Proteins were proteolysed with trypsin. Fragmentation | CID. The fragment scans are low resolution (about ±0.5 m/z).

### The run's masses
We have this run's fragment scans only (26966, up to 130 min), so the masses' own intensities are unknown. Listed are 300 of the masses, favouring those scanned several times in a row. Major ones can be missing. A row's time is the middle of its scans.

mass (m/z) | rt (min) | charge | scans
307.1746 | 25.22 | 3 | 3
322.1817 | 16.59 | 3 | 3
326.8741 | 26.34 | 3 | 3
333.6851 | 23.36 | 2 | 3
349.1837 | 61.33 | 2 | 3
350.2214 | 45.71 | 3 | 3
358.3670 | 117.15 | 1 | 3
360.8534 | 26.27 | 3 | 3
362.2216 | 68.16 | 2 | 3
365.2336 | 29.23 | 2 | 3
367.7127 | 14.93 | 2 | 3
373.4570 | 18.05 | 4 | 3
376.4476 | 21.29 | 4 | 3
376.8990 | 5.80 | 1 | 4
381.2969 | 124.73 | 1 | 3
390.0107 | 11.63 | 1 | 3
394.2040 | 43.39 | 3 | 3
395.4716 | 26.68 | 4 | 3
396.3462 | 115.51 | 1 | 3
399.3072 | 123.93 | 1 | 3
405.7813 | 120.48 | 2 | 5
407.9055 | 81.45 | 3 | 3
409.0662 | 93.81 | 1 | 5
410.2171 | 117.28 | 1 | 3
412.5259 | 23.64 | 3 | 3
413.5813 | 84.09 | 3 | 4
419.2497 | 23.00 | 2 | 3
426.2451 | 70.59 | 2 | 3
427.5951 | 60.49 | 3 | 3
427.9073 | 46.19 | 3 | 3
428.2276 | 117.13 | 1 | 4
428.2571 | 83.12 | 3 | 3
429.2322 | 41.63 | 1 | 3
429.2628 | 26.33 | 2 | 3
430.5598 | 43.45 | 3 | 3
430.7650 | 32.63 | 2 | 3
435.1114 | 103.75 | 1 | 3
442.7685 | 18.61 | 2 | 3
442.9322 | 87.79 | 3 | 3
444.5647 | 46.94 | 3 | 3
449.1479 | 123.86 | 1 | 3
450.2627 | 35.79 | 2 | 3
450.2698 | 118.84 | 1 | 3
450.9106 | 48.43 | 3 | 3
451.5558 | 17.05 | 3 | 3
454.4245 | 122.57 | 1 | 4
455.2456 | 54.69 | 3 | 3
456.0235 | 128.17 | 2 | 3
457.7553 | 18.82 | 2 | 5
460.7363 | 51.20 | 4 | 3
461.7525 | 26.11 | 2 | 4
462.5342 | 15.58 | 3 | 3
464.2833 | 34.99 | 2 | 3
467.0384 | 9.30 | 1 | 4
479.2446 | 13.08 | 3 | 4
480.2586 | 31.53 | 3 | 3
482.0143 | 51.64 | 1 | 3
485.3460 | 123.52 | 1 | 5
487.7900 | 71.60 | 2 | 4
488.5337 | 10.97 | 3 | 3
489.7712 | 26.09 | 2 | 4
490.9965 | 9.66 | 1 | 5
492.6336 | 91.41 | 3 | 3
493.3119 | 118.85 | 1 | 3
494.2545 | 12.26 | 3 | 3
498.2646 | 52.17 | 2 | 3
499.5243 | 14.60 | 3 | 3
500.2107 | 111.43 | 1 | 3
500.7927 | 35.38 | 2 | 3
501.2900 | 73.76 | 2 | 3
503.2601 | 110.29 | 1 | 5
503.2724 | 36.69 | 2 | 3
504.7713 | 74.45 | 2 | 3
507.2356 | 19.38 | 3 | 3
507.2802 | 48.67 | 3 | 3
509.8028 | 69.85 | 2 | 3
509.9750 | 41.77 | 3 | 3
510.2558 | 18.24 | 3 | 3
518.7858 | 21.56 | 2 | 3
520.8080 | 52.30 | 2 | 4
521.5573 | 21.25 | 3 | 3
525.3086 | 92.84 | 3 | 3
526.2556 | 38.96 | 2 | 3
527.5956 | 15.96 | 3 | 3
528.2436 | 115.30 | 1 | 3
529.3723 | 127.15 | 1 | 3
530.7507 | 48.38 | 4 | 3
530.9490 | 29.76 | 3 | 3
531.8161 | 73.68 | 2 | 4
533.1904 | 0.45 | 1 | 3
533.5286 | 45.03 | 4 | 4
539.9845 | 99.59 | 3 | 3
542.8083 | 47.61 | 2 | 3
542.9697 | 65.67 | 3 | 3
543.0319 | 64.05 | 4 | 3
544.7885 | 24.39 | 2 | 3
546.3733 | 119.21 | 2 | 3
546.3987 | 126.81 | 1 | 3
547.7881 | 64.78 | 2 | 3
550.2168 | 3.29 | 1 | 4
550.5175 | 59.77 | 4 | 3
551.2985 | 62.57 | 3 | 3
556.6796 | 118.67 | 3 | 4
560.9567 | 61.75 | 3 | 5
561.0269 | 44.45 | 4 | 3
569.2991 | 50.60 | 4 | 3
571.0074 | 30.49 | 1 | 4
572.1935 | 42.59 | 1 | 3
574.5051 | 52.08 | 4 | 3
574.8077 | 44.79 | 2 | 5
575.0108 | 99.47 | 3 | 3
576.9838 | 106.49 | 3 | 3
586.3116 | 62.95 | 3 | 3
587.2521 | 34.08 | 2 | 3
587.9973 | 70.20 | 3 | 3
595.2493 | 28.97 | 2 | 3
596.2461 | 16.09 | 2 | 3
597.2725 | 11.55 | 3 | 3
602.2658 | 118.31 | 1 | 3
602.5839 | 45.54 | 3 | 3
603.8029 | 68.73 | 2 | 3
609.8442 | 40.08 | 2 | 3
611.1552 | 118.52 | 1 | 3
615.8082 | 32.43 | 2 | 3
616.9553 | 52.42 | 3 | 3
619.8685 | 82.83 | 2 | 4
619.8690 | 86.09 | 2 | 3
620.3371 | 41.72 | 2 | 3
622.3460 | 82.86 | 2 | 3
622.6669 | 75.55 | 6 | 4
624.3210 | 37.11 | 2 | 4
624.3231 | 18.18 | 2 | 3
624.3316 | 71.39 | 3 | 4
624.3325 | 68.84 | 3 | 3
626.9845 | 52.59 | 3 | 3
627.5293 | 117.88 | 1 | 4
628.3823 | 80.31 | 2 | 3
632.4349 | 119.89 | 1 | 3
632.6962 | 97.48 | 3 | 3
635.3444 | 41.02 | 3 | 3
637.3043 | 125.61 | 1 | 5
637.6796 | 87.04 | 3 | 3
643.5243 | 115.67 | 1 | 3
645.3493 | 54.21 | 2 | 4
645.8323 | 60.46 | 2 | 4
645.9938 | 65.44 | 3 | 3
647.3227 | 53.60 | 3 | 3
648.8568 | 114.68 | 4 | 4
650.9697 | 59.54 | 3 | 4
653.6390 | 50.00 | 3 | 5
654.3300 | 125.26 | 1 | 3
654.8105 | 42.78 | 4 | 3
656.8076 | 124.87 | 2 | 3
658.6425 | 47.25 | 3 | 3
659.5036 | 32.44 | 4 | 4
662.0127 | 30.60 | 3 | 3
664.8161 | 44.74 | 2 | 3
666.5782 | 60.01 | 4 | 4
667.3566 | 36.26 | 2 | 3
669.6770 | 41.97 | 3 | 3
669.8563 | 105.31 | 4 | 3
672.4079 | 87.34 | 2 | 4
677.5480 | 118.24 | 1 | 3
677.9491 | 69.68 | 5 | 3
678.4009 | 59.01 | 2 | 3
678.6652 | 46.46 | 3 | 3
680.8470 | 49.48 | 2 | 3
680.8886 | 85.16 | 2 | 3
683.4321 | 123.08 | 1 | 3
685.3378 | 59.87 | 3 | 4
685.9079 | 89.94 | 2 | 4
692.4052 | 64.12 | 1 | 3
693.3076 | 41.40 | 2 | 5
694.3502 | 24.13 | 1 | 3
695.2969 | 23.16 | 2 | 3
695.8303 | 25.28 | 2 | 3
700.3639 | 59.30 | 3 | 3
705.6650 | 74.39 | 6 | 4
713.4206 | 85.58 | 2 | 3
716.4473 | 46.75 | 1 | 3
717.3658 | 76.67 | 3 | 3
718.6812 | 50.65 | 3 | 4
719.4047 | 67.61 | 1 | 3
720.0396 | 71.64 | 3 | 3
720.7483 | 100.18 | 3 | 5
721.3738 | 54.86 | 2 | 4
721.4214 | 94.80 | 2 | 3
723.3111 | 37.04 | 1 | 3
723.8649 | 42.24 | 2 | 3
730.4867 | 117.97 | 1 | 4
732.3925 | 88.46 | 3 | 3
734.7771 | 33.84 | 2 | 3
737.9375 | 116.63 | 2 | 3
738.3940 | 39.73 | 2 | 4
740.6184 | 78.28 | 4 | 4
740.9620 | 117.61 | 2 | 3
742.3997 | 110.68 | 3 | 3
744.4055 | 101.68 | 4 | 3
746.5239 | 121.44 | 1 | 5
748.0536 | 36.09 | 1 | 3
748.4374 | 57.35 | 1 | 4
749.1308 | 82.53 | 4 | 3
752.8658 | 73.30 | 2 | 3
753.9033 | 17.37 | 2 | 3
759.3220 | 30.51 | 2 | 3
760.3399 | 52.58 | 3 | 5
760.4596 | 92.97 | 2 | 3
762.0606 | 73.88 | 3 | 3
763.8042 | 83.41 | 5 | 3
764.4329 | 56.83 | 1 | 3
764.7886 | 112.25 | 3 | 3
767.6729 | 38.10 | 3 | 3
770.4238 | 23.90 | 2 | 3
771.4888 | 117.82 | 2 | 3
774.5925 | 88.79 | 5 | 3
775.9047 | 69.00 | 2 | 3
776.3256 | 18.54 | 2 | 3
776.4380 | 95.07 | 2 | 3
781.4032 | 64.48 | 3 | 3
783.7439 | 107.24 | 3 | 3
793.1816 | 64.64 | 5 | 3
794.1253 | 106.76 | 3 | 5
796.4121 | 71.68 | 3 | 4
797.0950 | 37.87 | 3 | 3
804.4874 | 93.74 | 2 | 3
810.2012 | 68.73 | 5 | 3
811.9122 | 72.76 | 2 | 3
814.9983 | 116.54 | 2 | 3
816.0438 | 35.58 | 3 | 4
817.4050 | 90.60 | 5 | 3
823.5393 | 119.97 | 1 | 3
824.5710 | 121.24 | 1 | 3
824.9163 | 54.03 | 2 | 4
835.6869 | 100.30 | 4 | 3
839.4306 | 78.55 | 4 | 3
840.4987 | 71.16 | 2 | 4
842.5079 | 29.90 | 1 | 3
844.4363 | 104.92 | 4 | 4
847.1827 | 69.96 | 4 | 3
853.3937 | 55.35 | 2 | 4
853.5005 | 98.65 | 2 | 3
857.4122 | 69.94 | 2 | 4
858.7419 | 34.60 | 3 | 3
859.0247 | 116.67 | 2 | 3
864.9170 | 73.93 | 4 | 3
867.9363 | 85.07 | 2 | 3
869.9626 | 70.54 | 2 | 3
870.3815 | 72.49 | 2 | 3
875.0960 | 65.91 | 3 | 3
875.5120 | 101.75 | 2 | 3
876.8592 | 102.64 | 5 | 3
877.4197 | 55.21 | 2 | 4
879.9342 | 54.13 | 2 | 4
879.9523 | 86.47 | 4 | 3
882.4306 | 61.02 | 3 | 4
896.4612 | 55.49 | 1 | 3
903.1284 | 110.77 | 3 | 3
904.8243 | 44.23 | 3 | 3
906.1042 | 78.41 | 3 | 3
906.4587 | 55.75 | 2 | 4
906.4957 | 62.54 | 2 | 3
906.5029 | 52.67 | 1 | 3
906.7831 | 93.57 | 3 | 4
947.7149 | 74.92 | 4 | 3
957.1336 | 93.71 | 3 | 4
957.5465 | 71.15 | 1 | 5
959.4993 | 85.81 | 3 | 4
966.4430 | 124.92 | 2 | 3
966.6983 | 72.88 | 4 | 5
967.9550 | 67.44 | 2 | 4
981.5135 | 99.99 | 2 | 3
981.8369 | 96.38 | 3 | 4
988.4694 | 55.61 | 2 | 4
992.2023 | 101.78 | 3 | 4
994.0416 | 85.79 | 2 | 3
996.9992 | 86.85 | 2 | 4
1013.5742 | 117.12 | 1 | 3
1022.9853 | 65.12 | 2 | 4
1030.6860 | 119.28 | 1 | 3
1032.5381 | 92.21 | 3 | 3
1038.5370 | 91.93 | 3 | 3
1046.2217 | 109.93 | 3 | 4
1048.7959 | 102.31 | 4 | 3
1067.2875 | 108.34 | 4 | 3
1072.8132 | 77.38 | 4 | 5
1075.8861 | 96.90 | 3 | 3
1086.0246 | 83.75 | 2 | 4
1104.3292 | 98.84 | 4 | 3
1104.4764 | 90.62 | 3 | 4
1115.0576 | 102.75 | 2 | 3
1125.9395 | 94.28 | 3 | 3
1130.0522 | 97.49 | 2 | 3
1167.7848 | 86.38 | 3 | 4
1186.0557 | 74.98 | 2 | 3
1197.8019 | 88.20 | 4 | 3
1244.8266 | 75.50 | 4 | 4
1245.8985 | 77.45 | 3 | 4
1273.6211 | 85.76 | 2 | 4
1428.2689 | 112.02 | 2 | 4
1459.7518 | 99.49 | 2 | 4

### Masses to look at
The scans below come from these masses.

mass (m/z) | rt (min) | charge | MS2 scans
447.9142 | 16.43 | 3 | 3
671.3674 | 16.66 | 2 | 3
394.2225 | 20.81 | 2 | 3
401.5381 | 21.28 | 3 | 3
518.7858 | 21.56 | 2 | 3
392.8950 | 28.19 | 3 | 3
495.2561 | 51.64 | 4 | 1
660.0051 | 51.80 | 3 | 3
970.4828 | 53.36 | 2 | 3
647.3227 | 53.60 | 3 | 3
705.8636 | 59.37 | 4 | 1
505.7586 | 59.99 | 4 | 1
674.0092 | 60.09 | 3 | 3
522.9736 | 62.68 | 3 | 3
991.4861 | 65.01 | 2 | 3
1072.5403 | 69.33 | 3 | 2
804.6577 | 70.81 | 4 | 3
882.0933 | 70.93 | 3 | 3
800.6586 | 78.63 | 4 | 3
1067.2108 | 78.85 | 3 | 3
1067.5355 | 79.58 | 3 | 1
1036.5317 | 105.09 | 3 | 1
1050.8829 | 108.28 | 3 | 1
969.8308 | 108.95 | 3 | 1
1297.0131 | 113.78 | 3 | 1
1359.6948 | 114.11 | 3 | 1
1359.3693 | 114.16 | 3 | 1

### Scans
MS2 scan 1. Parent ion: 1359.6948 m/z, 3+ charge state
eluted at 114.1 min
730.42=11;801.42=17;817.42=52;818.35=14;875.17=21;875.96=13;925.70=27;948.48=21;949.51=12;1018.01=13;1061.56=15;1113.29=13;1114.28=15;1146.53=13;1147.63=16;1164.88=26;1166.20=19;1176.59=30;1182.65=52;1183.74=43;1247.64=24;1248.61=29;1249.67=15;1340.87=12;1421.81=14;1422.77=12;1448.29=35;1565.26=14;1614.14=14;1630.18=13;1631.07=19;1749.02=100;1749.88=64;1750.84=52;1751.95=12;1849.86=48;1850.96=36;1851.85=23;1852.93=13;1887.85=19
Possible sequences: {"KLLLDINDSGLPAAGEFLDMITPQ[Deamidated]YLADLMSWGAIGAR": 0.70, "KLLLDIN[Deamidated]DSGLPAAGEFLDMITPQYLADLMSWGAIGAR": 0.05}
Explained peaks under the best match: y7 = 730.42, y8 = 817.42, y8 M+1 = 818.35, y9 = 948.48, y9 M+1 = 949.51, y10 = 1061.56, b21^2 = 1114.28, b22^2 = 1164.88, y11 = 1176.59, b11 = 1182.65, b11 M+1 = 1183.74, y12 = 1247.64, b14 = 1421.81, b14 M+1 = 1422.77, y27^2 = 1448.29, b29^2 = 1565.26, b30^2 = 1631.07, y16 = 1749.88, y16 M+1 = 1750.84, y17 = 1850.96, y17 M+1 = 1851.85, b35^2 = 1887.85

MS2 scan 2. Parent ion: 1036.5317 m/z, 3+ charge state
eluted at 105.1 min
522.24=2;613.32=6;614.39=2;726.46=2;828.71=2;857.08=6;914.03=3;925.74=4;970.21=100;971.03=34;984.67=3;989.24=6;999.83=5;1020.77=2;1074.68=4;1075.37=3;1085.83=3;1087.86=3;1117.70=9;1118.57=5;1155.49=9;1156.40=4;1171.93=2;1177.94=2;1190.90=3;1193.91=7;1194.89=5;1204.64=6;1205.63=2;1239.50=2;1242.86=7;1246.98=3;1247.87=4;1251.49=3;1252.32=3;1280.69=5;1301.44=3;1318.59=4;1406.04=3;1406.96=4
Possible sequences: not identified

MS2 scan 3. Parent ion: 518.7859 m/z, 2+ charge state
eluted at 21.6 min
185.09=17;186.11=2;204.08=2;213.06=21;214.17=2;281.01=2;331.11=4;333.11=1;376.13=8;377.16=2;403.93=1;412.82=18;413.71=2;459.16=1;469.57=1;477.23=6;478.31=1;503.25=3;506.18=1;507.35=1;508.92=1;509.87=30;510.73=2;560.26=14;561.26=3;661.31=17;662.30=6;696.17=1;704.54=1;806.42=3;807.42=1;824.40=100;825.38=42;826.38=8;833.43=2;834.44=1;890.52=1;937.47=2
Possible sequences: {"VIYTGK[Acetyl]EGK": 0.99}
Explained peaks: a2 = 185.09, y2 = 204.08, b2 = 213.06, y6^2 = 331.11, y3 = 333.11, b3 = 376.13, b3 M+1 = 377.16, y7^2 = 412.82, b4 = 477.23, b4 M+1 = 478.31, y4 = 503.25, precursor-18^2 = 509.87, y5 = 560.26, y5 M+1 = 561.26, y6 = 661.31, y6 M+1 = 662.30, y7-18 = 806.42, y7 = 824.40, y7 M+1 = 825.38, b7 = 833.43, b7 M+1 = 834.44

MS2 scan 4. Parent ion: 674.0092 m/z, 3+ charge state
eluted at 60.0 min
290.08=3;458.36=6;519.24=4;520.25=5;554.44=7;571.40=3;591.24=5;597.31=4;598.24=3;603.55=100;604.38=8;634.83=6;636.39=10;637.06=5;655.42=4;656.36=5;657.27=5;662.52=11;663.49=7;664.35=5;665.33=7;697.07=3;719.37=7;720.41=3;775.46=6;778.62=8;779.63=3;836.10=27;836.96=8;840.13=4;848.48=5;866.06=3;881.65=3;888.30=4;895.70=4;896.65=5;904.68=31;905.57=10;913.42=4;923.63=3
Possible sequences: {"IVHDYK[Acetyl]DIFKQATEDR": 0.85, "IVHDYKDIFK[Acetyl]QATEDR": 0.15}
Explained peaks under the best match: y2 = 290.08, y4 = 520.25, y9^2 = 554.44, y5 = 591.24, y14^3 = 603.55, y15^3 = 636.39, y11^2 = 697.07, y6 = 719.37, y6 M+1 = 720.41, y12^2 = 778.62, y13^2 = 836.10, b14^2 = 866.06, y14^2 = 904.68, b7 = 913.42, b15^2 = 923.63

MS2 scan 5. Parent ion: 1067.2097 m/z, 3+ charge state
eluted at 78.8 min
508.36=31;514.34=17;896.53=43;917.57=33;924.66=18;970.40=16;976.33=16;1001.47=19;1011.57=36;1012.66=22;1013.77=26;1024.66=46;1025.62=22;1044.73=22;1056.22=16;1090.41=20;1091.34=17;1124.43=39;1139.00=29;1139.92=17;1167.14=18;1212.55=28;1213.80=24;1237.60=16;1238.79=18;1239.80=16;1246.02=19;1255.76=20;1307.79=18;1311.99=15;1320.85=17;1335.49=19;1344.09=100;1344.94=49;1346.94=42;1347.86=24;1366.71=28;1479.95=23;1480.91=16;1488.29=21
Possible sequences: {"LLGDDPKEEEKLESHLQNLSTLMAPTYK": 0.90}
Explained peaks: y4 = 508.36, b5 = 514.34, y23^3 = 896.53, y8 = 924.66, y9 = 1011.57, y9 M+1 = 1012.66, b20^2 = 1139.00, b11-17 = 1237.60, y11 = 1238.79, y11 M+1 = 1239.80, b22^2 = 1246.02, y23^2 = 1344.09, b24^2 = 1346.94, y12 = 1366.71, y13 = 1479.95, y13 M+1 = 1480.91

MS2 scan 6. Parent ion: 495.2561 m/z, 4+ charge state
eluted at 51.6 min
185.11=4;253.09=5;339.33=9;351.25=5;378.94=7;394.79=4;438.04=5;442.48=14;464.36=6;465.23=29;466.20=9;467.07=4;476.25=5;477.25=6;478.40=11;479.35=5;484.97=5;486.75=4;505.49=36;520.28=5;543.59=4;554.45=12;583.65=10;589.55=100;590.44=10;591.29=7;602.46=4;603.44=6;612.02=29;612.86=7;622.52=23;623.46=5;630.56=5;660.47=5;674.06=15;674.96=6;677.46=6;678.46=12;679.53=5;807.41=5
Against scan 4, this peptide measures about 42.01 Da lighter. Recurring here: scan 4's y4 and y9^2. Shifted by that mass, divided by the ion's charge: that scan's y14^3 to 589.55, y15^3 to 622.52.
Possible sequences: {"IVHDYKDIFKQATEDR": 0.99}
Explained peaks: a2 = 185.11, b4 = 465.23, b4 M+1 = 466.20, y12^3 = 505.49, y4 = 520.28, y9^2 = 554.45, y14^3 = 589.55, y10^2 = 612.02, y15^3 = 622.52, b10^2 = 630.56

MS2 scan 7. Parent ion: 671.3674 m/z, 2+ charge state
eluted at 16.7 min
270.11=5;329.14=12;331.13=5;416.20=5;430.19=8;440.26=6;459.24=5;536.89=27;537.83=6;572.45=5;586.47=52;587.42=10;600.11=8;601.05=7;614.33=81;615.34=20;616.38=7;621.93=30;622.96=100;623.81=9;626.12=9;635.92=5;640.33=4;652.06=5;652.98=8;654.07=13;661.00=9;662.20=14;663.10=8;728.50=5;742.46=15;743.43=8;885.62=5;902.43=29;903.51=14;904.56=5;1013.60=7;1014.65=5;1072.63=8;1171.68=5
Possible sequences: {"AVVK[Acetyl]C[Carbamidomethyl]KPTSPGR": 0.99}
Explained peaks: b3 = 270.11, y3 = 329.14, y4 = 416.20, b4 = 440.26, y9^2 = 536.89, a5 = 572.45, y10^2 = 586.47, y6 = 614.33, y6 M+1 = 615.34, y11^2 = 635.92, precursor-18^2 = 662.20, b6 = 728.50, y7 = 742.46, y7 M+1 = 743.43, y8 = 902.43, y8 M+1 = 903.51, b9 = 1013.60, b9 M+1 = 1014.65, y9 = 1072.63, y10 = 1171.68

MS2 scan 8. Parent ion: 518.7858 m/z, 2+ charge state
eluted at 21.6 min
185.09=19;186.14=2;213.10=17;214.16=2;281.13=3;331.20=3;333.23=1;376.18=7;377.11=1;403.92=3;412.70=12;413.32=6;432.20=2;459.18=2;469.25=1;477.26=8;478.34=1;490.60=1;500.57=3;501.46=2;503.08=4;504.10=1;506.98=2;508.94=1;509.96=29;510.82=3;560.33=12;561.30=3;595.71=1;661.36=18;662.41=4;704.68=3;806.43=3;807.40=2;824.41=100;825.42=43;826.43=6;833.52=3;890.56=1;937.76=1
The same precursor as scan 3 and at about the same time. The peaks in common include that scan's b3, b4, b7, y5, y6, y6^2, y7 and y7^2.
Possible sequences: {"VIYTGK[Acetyl]EGK": 0.99}
Explained peaks: a2 = 185.09, b2 = 213.10, y6^2 = 331.20, b3 = 376.18, b3 M+1 = 377.11, y7^2 = 412.70, b4 = 477.26, b4 M+1 = 478.34, precursor-18^2 = 509.96, y5 = 560.33, y5 M+1 = 561.30, y6 = 661.36, y6 M+1 = 662.41, y7-18 = 806.43, y7 = 824.41, y7 M+1 = 825.42, b7 = 833.52

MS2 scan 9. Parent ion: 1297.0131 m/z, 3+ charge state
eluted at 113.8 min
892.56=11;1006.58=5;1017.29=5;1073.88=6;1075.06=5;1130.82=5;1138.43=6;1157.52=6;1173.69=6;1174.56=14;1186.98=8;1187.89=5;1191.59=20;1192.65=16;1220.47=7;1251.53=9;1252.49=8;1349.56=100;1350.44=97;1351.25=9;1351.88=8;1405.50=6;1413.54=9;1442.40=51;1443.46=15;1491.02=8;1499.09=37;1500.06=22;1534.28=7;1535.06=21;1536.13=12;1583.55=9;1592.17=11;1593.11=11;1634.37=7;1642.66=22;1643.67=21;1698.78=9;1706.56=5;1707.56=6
Possible sequences: {"LVTYQTDANGQPVNQ[Deamidated]ILVEAATDIAKELYLGAVVDR": 0.35, "LVTYQTDANGQPVN[Deamidated]QILVEAATDIAKELYLGAVVDR": 0.20, "LVTYQTDANGQ[Deamidated]PVNQILVEAATDIAKELYLGAVVDR": 0.05, "LVTYQTDAN[Deamidated]GQPVNQILVEAATDIAKELYLGAVVDR": 0.05}
Explained peaks under the best match: y8 or b8 = 892.56, b9 = 1006.58, y19^2 = 1017.29, y20^2 = 1073.88, y32^3 = 1138.43, b11-18 = 1173.69, b11-17 = 1174.56, b11 = 1191.59, b11 M+1 = 1192.65, y23^2 = 1251.53, y25^2 = 1349.56, y27^2 = 1442.40, b28^2 or y28^2 = 1499.09, y29^2 = 1535.06, y30-18^2 = 1583.55, y30^2 = 1592.17, y31^2 = 1642.66

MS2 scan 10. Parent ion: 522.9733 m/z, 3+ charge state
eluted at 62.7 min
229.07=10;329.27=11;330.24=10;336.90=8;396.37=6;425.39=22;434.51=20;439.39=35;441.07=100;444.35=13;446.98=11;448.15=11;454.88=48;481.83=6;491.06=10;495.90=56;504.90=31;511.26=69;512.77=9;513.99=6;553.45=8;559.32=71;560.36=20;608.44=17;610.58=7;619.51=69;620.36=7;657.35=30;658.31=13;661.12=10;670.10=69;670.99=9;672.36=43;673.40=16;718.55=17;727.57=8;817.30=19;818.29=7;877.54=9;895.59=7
Possible sequences: {"LDTPIKNLLDTPVK": 0.99}
Explained peaks: b2 = 229.07, y6^2 = 336.90, b8-18^2 = 439.39, y4 = 444.35, y12^3 = 446.98, b9-18^2 = 495.90, b9^2 = 504.90, b10-18^2 = 553.45, y5 = 559.32, y5 M+1 = 560.36, y11-18^2 = 610.58, y11^2 = 619.51, y12-18^2 or b12^2 = 661.12, y12^2 = 670.10, y6 = 672.36, y6 M+1 = 673.40, y13-18^2 = 718.55, y13^2 = 727.57, b8-18 = 877.54, b8 = 895.59

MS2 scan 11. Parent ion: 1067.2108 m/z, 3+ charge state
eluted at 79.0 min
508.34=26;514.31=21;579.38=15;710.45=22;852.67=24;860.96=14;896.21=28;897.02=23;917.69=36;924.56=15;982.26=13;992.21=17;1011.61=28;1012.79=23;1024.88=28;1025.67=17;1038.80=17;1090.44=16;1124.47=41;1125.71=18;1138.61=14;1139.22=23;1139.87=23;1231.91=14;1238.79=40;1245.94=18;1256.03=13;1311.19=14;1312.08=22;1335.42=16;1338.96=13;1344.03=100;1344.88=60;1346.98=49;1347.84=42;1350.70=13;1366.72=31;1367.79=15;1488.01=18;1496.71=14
Same precursor as scan 5 and at about the same time. Shared peaks include that scan's b24^2, y4, y8, y9, y11, y12, y23^2 and y23^3.
Possible sequences: {"LLGDDPKEEEKLESHLQNLSTLMAPTYK": 0.90}
Explained peaks: y4 = 508.34, b5 = 514.31, y5 = 579.38, y6 = 710.45, y15^2 = 852.67, b15^2 = 860.96, y23^3 = 896.21, b16^2 = 917.69, y8 = 924.56, y26^3 = 992.21, y9 = 1011.61, b18^2 = 1038.80, y10 = 1124.47, b20^2 = 1138.61, y11 = 1238.79, b22^2 = 1245.94, b23^2 = 1311.19, y23^2 = 1344.03, b24^2 = 1346.98, b12-17 = 1350.70, y12 = 1366.72, b13 = 1496.71

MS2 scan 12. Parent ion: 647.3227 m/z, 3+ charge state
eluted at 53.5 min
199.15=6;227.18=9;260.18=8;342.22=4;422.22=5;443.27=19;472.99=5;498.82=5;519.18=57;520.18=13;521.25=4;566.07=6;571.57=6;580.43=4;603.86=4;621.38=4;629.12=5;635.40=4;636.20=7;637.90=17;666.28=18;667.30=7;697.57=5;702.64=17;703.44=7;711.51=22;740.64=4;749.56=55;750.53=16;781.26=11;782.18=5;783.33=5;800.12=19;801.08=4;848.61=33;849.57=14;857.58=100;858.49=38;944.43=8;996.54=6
Possible sequences: {"LLDTPVKTQYDFPSC[Carbamidomethyl]R": 0.99}
Explained peaks: a2 = 199.15, b2 = 227.18, y4^2 = 260.18, b3 = 342.22, y3 = 422.22, b4 = 443.27, b9^2 = 498.82, y4 = 519.18, y4 M+1 = 520.18, b10^2 = 580.43, b6-18 = 621.38, b11^2 = 637.90, y5 = 666.28, y5 M+1 = 667.30, b12-18^2 = 702.64, b12^2 = 711.51, y12^2 = 749.56, y6 = 781.26, y6 M+1 = 782.18, y13^2 = 800.12, y14-18^2 = 848.61, y14^2 = 857.58, y7 = 944.43, b9 = 996.54

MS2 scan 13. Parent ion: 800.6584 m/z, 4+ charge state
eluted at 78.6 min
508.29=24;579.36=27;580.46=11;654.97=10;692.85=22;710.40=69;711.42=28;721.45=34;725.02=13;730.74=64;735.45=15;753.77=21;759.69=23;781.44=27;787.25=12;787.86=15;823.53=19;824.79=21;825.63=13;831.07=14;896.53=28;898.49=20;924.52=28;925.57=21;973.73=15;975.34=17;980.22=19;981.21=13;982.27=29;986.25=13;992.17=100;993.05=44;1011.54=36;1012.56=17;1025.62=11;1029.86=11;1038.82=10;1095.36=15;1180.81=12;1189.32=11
The same neutral mass as scan 5, at another charge and at about the same time. Recurring here: scan 5's y4, y8 and y9.
Possible sequences: {"LLGDDPKEEEKLESHLQNLSTLMAPTYK": 0.90}
Explained peaks: y4 = 508.29, y5 = 579.36, y5 M+1 = 580.46, y6 = 710.40, y6 M+1 = 711.42, b7-18 = 721.45, b19^3 = 730.74, y7 = 823.53, b24^3 = 898.49, y8 = 924.52, y8 M+1 = 925.57, y17^2 = 973.73, y26^3 = 992.17, y9 = 1011.54, y9 M+1 = 1012.56, b18^2 = 1038.82, b19^2 = 1095.36, b21^2 = 1189.32

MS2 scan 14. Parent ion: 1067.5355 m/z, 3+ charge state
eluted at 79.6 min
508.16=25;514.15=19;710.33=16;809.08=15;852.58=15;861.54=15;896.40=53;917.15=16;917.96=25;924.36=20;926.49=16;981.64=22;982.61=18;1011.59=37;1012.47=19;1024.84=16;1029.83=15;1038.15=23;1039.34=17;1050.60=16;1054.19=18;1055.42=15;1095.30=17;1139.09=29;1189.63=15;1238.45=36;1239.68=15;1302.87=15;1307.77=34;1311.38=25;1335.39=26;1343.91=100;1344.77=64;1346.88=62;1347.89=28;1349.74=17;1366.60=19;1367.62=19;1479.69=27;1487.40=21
Possible sequences: none found

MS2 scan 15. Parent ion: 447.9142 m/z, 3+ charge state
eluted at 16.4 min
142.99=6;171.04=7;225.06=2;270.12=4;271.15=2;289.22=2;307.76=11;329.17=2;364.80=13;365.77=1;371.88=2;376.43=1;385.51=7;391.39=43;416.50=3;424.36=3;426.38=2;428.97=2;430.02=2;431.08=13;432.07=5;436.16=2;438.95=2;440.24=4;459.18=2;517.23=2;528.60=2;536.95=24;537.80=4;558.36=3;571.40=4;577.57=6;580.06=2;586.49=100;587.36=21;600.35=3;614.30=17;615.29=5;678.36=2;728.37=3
Same neutral mass as scan 7, in a different charge state and at about the same time. Shared peaks include scan 7's b3, b4, b6, y3, y6, y9^2 and y10^2.
Possible sequences: {"AVVK[Acetyl]C[Carbamidomethyl]KPTSPGR": 0.90, "AVVKC[Carbamidomethyl]K[Acetyl]PTSPGR": 0.10}
Explained peaks under the best match: a2 = 142.99, b2 = 171.04, b3 = 270.12, y6^2 = 307.76, y3 = 329.17, b6^2 = 364.80, y10^3 = 391.39, b4 = 440.24, y9^2 = 536.95, y10^2 = 586.49, b5 = 600.35, y6 = 614.30, y6 M+1 = 615.29, b6 = 728.37

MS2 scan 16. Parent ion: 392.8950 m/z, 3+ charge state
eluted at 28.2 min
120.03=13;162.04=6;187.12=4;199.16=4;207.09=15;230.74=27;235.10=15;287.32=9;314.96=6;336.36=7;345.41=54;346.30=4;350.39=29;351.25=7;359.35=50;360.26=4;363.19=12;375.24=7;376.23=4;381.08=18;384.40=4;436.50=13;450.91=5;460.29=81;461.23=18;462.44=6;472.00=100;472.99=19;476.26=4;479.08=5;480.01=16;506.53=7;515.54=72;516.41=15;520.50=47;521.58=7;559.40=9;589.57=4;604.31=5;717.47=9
Possible sequences: {"FIAQLQTSIR": 0.98}
Explained peaks: F immonium = 120.03, b4^2 = 230.74, b5^2 = 287.32, y6-18^2 = 350.39, y6^2 = 359.35, y3 = 375.24, b8-18^2 = 436.50, b4 = 460.29, b4 M+1 = 461.23, y4 = 476.26, y9^2 = 515.54, y5 = 604.31, y6 = 717.47

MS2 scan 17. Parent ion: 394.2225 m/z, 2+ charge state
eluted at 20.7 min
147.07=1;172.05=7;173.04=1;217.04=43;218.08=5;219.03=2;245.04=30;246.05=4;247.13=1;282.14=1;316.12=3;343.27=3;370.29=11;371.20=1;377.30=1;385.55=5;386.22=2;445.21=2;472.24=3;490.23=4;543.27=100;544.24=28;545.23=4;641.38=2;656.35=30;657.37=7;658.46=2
Possible sequences: {"MLAEPVK": 0.99}
Explained peaks: y1 = 147.07, a2 = 217.04, b2 = 245.04, b3 = 316.12, y3 = 343.27, b4 = 445.21, y4 = 472.24, y5 = 543.27, y5 M+1 = 544.24, b6 = 641.38, y6 = 656.35, y6 M+1 = 657.37

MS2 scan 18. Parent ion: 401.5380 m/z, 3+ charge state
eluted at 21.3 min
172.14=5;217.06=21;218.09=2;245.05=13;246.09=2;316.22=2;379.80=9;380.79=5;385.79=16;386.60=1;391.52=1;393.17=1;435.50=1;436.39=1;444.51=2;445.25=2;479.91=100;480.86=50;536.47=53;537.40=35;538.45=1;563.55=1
Possible sequences: {"EDAAGAAAEAAKK": 0.55}
Explained peaks: a2 = 217.06, b2 = 245.05, y10^2 = 444.51, y11^2 = 479.91

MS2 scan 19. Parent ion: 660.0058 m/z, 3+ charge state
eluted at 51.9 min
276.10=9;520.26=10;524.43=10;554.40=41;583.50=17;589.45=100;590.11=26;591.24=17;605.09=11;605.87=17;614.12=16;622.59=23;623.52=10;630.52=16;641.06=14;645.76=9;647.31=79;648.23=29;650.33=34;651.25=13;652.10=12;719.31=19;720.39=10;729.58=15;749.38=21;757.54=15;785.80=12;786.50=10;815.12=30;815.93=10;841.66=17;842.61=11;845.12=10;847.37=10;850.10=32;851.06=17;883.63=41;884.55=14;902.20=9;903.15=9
The same neutral mass as scan 6, at another charge and at about the same time. Recurring here: that scan's b10^2, y4, y9^2, y14^3 and y15^3.
Possible sequences: {"IVHDYKDIFKQATEDR": 0.99}
Explained peaks: y4 = 520.26, y9^2 = 554.40, y14^3 = 589.45, y15^3 = 622.59, b10^2 = 630.52, y6 = 719.31, y6 M+1 = 720.39, y12^2 = 757.54, y13^2 = 815.12, b14^2 = 845.12, y7 = 847.37, y14^2 = 883.63

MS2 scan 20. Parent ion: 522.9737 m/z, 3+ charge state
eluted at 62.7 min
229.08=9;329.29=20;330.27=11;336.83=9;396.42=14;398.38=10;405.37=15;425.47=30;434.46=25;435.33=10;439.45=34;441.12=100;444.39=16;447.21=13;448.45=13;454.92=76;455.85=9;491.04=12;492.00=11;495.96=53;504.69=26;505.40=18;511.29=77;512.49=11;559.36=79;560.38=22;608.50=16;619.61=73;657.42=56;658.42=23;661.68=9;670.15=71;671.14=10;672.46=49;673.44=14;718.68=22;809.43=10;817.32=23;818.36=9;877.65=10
The same precursor as scan 10 and at about the same time. The peaks in common include that scan's b2, y4, y5, y6, y6^2, y11^2, y12^2 and y12^3.
Possible sequences: {"LDTPIKNLLDTPVK": 0.85}
Explained peaks: b2 = 229.08, y6^2 = 336.83, b8-18^2 = 439.45, y4 = 444.39, y12^3 = 447.21, b9-18^2 = 495.96, y5 = 559.36, y5 M+1 = 560.38, y11^2 = 619.61, y12^2 = 670.15, y6 = 672.46, y6 M+1 = 673.44

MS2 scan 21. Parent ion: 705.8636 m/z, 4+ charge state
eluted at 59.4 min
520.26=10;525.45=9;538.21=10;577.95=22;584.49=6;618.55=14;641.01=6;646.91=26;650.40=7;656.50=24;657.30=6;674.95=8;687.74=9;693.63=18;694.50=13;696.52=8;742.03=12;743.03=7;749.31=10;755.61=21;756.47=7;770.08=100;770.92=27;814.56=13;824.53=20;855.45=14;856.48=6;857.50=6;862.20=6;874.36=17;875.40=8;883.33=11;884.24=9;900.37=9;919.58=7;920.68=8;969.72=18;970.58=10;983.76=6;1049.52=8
Possible sequences: {"GNKK[Acetyl]KPGMPNVSNDLSQKLYATMEK": 0.30, "GNKKK[Acetyl]PGMPNVSNDLSQKLYATMEK": 0.30, "GNK[Acetyl]KKPGMPNVSNDLSQKLYATMEK": 0.25}
Explained peaks under the best match: b14^2 = 755.61, y14^2 = 814.56, b8 = 883.33, b17^2 = 919.58, y17^2 = 969.72

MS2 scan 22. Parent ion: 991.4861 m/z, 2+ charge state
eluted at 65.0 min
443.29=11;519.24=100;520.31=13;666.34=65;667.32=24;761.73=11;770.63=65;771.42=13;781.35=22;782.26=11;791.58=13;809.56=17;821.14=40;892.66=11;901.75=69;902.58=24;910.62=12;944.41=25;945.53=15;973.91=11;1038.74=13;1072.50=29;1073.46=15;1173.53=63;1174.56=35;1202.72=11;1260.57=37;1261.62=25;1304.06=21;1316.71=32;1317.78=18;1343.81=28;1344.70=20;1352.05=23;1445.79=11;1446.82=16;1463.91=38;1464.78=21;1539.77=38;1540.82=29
Compared with scan 12, this peptide measures about 42.01 Da heavier. Recurring here: scan 12's b4, y4, y5, y6 and y7. Moved by the same mass, divided by the ion's charge: scan 12's b9 to 1038.74, y12^2 to 770.63, y13^2 to 821.14.
Possible sequences: {"LLDTPVK[Acetyl]TQYDFPSC[Carbamidomethyl]R": 0.99}
Explained peaks: b4 = 443.29, y4 = 519.24, y4 M+1 = 520.31, y5 = 666.34, y5 M+1 = 667.32, y12^2 = 770.63, y6 = 781.35, y6 M+1 = 782.26, b7-18 = 791.58, b7 = 809.56, y13^2 = 821.14, b8 = 910.62, y7 = 944.41, y7 M+1 = 945.53, b9 = 1038.74, y8 = 1072.50, y8 M+1 = 1073.46, y9 = 1173.53, y9 M+1 = 1174.56, b11 = 1316.71, b11 M+1 = 1317.78, y10 = 1343.81, y10 M+1 = 1344.70, b12-18 = 1445.79, b12-17 = 1446.82, b12 = 1463.91, b12 M+1 = 1464.78, y12 = 1539.77, y12 M+1 = 1540.82

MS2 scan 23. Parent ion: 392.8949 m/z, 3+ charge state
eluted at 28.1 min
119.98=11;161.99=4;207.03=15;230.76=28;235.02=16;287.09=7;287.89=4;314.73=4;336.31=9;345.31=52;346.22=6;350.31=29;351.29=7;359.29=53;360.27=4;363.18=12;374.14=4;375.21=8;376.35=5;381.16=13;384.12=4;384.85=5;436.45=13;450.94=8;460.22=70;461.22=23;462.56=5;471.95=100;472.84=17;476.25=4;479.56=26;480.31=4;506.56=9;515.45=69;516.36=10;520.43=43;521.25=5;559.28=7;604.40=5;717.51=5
The same precursor as scan 16 and at about the same time. Recurring here: that scan's b4^2, b5^2, y3, y4, y5, y6, y6^2 and y9^2.
Possible sequences: {"FIAQLQTSIR": 0.99}
Explained peaks: F immonium = 119.98, b4^2 = 230.76, b5^2 = 287.09, y6-18^2 = 350.31, y6^2 = 359.29, y3 = 375.21, b8-18^2 = 436.45, b4 = 460.22, b4 M+1 = 461.22, y4 = 476.25, y9^2 = 515.45, y5 = 604.40, y6 = 717.51

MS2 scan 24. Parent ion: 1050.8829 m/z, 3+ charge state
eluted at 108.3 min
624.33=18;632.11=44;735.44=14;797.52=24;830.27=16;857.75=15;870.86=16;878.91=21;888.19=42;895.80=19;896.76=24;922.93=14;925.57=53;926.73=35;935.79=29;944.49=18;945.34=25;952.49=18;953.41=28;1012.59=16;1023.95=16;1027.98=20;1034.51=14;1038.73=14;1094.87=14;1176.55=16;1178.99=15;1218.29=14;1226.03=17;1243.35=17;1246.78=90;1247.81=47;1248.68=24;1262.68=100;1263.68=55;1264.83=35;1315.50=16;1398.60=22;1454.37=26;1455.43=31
Possible sequences: {"IKNSVETMM[Oxidation]VNLQGVDIPLGM[Oxidation]ISQYLPK": 0.45, "IKNSVETM[Oxidation]MVNLQGVDIPLGM[Oxidation]ISQYLPK": 0.45}
Explained peaks under the best match: y11^2 or b11^2 = 632.11, y6 = 735.44, y16^2 = 888.19, y17^2 = 944.49, b17^2 = 945.34, y9-18 = 1034.51, b23-18^2 = 1243.35, y11 = 1262.68, y25^2 = 1398.60, b26^2 = 1454.37, y26^2 = 1455.43

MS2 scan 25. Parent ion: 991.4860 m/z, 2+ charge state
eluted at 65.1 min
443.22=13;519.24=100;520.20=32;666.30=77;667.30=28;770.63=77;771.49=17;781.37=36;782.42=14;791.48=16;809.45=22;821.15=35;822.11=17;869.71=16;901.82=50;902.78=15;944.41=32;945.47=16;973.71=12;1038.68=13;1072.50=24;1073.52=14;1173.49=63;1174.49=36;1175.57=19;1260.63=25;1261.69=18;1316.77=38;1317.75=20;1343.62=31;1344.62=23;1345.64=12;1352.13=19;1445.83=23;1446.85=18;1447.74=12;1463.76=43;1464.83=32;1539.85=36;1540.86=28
Same precursor as scan 22 and at about the same time. Shared peaks include scan 22's y6, y7, y8, y9, y10, y12, y12^2 and y13^2.
Possible sequences: {"LLDTPVK[Acetyl]TQYDFPSC[Carbamidomethyl]R": 0.99}
Explained peaks: b4 = 443.22, y4 = 519.24, y4 M+1 = 520.20, y5 = 666.30, y5 M+1 = 667.30, y12^2 = 770.63, y6 = 781.37, y6 M+1 = 782.42, b7-18 = 791.48, b7 = 809.45, y13^2 = 821.15, y7 = 944.41, y7 M+1 = 945.47, b9 = 1038.68, y8 = 1072.50, y8 M+1 = 1073.52, y9 = 1173.49, y9 M+1 = 1174.49, b11 = 1316.77, b11 M+1 = 1317.75, y10 = 1343.62, y10 M+1 = 1344.62, b12-18 = 1445.83, b12-18 M+1 = 1446.85, b12 = 1463.76, b12 M+1 = 1464.83, y12 = 1539.85, y12 M+1 = 1540.86

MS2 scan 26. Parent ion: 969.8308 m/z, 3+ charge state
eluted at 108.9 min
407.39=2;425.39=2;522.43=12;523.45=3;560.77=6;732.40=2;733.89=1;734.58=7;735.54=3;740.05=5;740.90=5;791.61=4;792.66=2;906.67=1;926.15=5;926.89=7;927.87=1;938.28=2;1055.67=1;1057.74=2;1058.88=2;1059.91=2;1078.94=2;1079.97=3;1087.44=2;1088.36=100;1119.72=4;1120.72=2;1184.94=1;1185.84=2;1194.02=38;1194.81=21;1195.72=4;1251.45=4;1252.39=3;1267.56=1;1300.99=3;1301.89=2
Possible sequences: {"PPIVDPDPLIPC[Carbamidomethyl]DLMDGRDAFLTLAR": 0.90}
Explained peaks: b4 = 407.39, b5 = 522.43, b5 M+1 = 523.45, b7 = 734.58, b7 M+1 = 735.54, y13^2 = 740.05, y7 = 791.61, y7 M+1 = 792.66, y16^2 = 926.15, b10 = 1057.74, y10 = 1119.72, y10 M+1 = 1120.72, y21^2 = 1194.02, y22^2 = 1251.45, y23^2 = 1300.99

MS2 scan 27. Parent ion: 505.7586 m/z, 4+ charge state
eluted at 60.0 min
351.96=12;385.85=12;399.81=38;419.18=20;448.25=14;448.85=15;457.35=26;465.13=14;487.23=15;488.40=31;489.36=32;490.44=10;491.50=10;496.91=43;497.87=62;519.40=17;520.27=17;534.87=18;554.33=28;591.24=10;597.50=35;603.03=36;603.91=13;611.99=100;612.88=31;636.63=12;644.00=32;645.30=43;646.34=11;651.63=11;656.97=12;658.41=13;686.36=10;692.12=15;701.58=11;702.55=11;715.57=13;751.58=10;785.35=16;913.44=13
The same neutral mass as scan 4, in a different charge state and at about the same time. Recurring here: that scan's b7, y5, y9^2 and y15^3.
Possible sequences: {"IVHDYK[Acetyl]DIFKQATEDR": 0.98}
Explained peaks: b6^2 = 399.81, y3 = 419.18, b7^2 = 457.35, b4 or y11^3 = 465.13, y8^2 = 497.87, y12^3 = 519.40, b13^3 = 534.87, y9^2 = 554.33, y5 = 591.24, y10^2 = 611.99, y15^3 = 636.63, b10^2 = 651.63, b11^2 = 715.57, b7 = 913.44

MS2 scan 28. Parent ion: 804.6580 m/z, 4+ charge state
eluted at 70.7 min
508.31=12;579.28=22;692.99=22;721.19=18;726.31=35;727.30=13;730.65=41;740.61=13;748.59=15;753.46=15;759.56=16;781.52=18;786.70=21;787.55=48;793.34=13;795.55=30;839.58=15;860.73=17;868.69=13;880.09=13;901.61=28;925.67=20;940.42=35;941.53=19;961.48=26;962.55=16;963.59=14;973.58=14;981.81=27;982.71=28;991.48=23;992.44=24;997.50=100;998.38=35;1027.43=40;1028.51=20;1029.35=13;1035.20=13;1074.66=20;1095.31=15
Against scan 11, this peptide measures about 15.99 Da heavier. Recurring here: that scan's y4 and y5. Shifted by that mass: that scan's y6 to 726.31, y8 to 940.42, y9 to 1027.43.
Possible sequences: {"LLGDDPKEEEKLESHLQNLSTLM[Oxidation]APTYK": 0.99}
Explained peaks: y4 = 508.31, y5 = 579.28, y6 = 726.31, y6 M+1 = 727.30, b19^3 = 730.65, y15^2 or b15^2 = 860.73, y8 = 940.42, y8 M+1 = 941.53, y17^2 or b17^2 = 981.81, b9 = 997.50, b9 M+1 = 998.38, y9 = 1027.43, y9 M+1 = 1028.51, b19^2 = 1095.31

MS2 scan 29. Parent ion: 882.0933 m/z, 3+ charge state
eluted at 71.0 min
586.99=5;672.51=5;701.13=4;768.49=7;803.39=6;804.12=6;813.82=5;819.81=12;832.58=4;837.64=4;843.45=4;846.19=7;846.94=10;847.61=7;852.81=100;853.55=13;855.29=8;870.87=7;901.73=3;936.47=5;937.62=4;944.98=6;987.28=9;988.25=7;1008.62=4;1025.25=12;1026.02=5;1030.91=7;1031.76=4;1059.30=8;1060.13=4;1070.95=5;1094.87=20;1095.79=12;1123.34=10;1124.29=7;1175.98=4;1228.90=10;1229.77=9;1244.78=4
Possible sequences: {"C[Carbamidomethyl]VEQIIEKDEGPFYTHLGAGPNVA": 0.70}
Explained peaks: y14^2 = 701.13, b22^3 = 819.81, b23^3 = 852.81, y10 = 936.47, y10 M+1 = 937.62, b18^2 = 1059.30, b19^2 = 1094.87, b20^2 = 1123.34, b22^2 = 1228.90

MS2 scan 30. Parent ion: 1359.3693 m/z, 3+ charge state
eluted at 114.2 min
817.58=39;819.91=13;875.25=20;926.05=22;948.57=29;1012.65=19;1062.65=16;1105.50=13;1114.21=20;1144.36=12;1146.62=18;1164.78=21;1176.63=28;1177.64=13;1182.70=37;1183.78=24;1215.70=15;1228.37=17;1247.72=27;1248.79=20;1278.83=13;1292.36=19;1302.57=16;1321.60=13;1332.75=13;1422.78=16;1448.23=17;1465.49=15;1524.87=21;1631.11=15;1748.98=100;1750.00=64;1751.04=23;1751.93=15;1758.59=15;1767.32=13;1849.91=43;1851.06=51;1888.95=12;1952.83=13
Possible sequences: {"KLLLDINDSGLPAAGEFLDMITPQYLADLMSWGAIGAR": 0.90}
Explained peaks: y8 = 817.58, y16^2 = 875.25, y9 = 948.57, b9 = 1012.65, b21^2 = 1114.21, b11-18 or b22^2 = 1164.78, y11 = 1176.63, y11 M+1 = 1177.64, b11 = 1182.70, b11 M+1 = 1183.78, y12 = 1247.72, y12 M+1 = 1248.79, b13-18 = 1332.75, y16 = 1748.98, y16 M+1 = 1750.00, b32^2 = 1767.32, y17 = 1849.91, y17 M+1 = 1851.06

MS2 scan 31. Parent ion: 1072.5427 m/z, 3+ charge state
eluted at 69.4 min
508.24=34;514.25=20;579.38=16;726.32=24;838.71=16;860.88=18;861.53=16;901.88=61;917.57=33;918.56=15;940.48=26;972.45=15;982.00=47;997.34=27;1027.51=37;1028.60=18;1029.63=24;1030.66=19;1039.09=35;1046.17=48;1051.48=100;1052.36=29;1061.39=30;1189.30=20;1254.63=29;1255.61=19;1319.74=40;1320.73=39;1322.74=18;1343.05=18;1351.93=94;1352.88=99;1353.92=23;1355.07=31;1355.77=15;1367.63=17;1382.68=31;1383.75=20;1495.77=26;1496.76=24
Same neutral mass as scan 28, at another charge. The peaks in common include that scan's y4, y5, y6, y8 and y9.
Possible sequences: {"LLGDDPKEEEKLESHLQNLSTLM[Oxidation]APTYK": 0.90}
Explained peaks: y4 = 508.24, b5 = 514.25, y5 = 579.38, y6 = 726.32, b15^2 or y15^2 = 860.88, y23^3 = 901.88, b16^2 = 917.57, y8 = 940.48, b9 or y26^3 = 997.34, y9 = 1027.51, y9 M+1 = 1028.60, b18-18^2 = 1029.63, b21^2 = 1189.30, y11 or b11 = 1254.63, y23^2 = 1351.93, b24^2 = 1355.07, b12 = 1367.63, y12 = 1382.68, y12 M+1 = 1383.75, y13 = 1495.77

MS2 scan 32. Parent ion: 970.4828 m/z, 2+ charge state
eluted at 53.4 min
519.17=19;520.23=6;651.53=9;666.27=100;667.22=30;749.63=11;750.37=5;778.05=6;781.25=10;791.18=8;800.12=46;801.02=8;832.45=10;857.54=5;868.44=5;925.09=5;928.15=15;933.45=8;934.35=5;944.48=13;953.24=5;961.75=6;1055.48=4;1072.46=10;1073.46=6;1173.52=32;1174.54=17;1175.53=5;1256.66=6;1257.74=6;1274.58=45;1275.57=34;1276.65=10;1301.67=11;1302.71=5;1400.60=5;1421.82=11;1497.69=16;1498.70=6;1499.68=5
Same neutral mass as scan 12, in a different charge state and at about the same time. The peaks in common include scan 12's y4, y5, y6, y7, y13^2 and y14^2.
Possible sequences: {"LLDTPVKTQYDFPSC[Carbamidomethyl]R": 0.99}
Explained peaks: y4 = 519.17, y4 M+1 = 520.23, y10^2 = 651.53, y5 = 666.27, y5 M+1 = 667.22, y12^2 or b7-18 = 749.63, b7-17 = 750.37, y6 = 781.25, y13^2 = 800.12, y14^2 = 857.54, b8 = 868.44, y7 = 944.48, y8-17 = 1055.48, y8 = 1072.46, y8 M+1 = 1073.46, y9 = 1173.52, y9 M+1 = 1174.54, b11-18 = 1256.66, b11 = 1274.58, b11 M+1 = 1275.57, y10 = 1301.67, y10 M+1 = 1302.71, y11 = 1400.60, b12 = 1421.82, y12 = 1497.69, y12 M+1 = 1498.70

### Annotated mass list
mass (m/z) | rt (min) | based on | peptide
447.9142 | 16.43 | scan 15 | AVVK[Acetyl]C[Carbamidomethyl]KPTSPGR (site uncertain)
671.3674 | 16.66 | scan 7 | AVVK[Acetyl]C[Carbamidomethyl]KPTSPGR
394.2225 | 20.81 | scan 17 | MLAEPVK
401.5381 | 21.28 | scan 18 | EDAAGAAAEAAKK (uncertain)
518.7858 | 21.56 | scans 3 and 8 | VIYTGK[Acetyl]EGK
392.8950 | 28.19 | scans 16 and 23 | FIAQLQTSIR
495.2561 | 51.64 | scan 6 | IVHDYKDIFKQATEDR
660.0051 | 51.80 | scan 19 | IVHDYKDIFKQATEDR
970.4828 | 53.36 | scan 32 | LLDTPVKTQYDFPSC[Carbamidomethyl]R
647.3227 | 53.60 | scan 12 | LLDTPVKTQYDFPSC[Carbamidomethyl]R
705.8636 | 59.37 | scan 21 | GNKK[Acetyl]KPGMPNVSNDLSQKLYATMEK (site uncertain)
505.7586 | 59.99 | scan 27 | IVHDYK[Acetyl]DIFKQATEDR
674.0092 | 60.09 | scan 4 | IVHDYK[Acetyl]DIFKQATEDR (site uncertain)
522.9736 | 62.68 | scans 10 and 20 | LDTPIKNLLDTPVK
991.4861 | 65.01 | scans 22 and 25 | LLDTPVK[Acetyl]TQYDFPSC[Carbamidomethyl]R
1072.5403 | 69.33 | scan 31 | LLGDDPKEEEKLESHLQNLSTLM[Oxidation]APTYK
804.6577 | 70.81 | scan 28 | LLGDDPKEEEKLESHLQNLSTLM[Oxidation]APTYK
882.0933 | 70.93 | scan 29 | C[Carbamidomethyl]VEQIIEKDEGPFYTHLGAGPNVA (uncertain)
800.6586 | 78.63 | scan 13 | LLGDDPKEEEKLESHLQNLSTLMAPTYK
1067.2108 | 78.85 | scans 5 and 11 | LLGDDPKEEEKLESHLQNLSTLMAPTYK
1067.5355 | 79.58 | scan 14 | not assigned
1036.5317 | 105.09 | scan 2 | not assigned
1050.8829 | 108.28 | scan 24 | IKNSVETMM[Oxidation]VNLQGVDIPLGM[Oxidation]ISQYLPK (site uncertain)
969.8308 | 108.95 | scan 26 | PPIVDPDPLIPC[Carbamidomethyl]DLMDGRDAFLTLAR
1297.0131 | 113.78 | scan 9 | LVTYQTDANGQPVNQ[Deamidated]ILVEAATDIAKELYLGAVVDR (only a guess)
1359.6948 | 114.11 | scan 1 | KLLLDINDSGLPAAGEFLDMITPQ[Deamidated]YLADLMSWGAIGAR (uncertain)
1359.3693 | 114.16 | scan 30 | KLLLDINDSGLPAAGEFLDMITPQYLADLMSWGAIGAR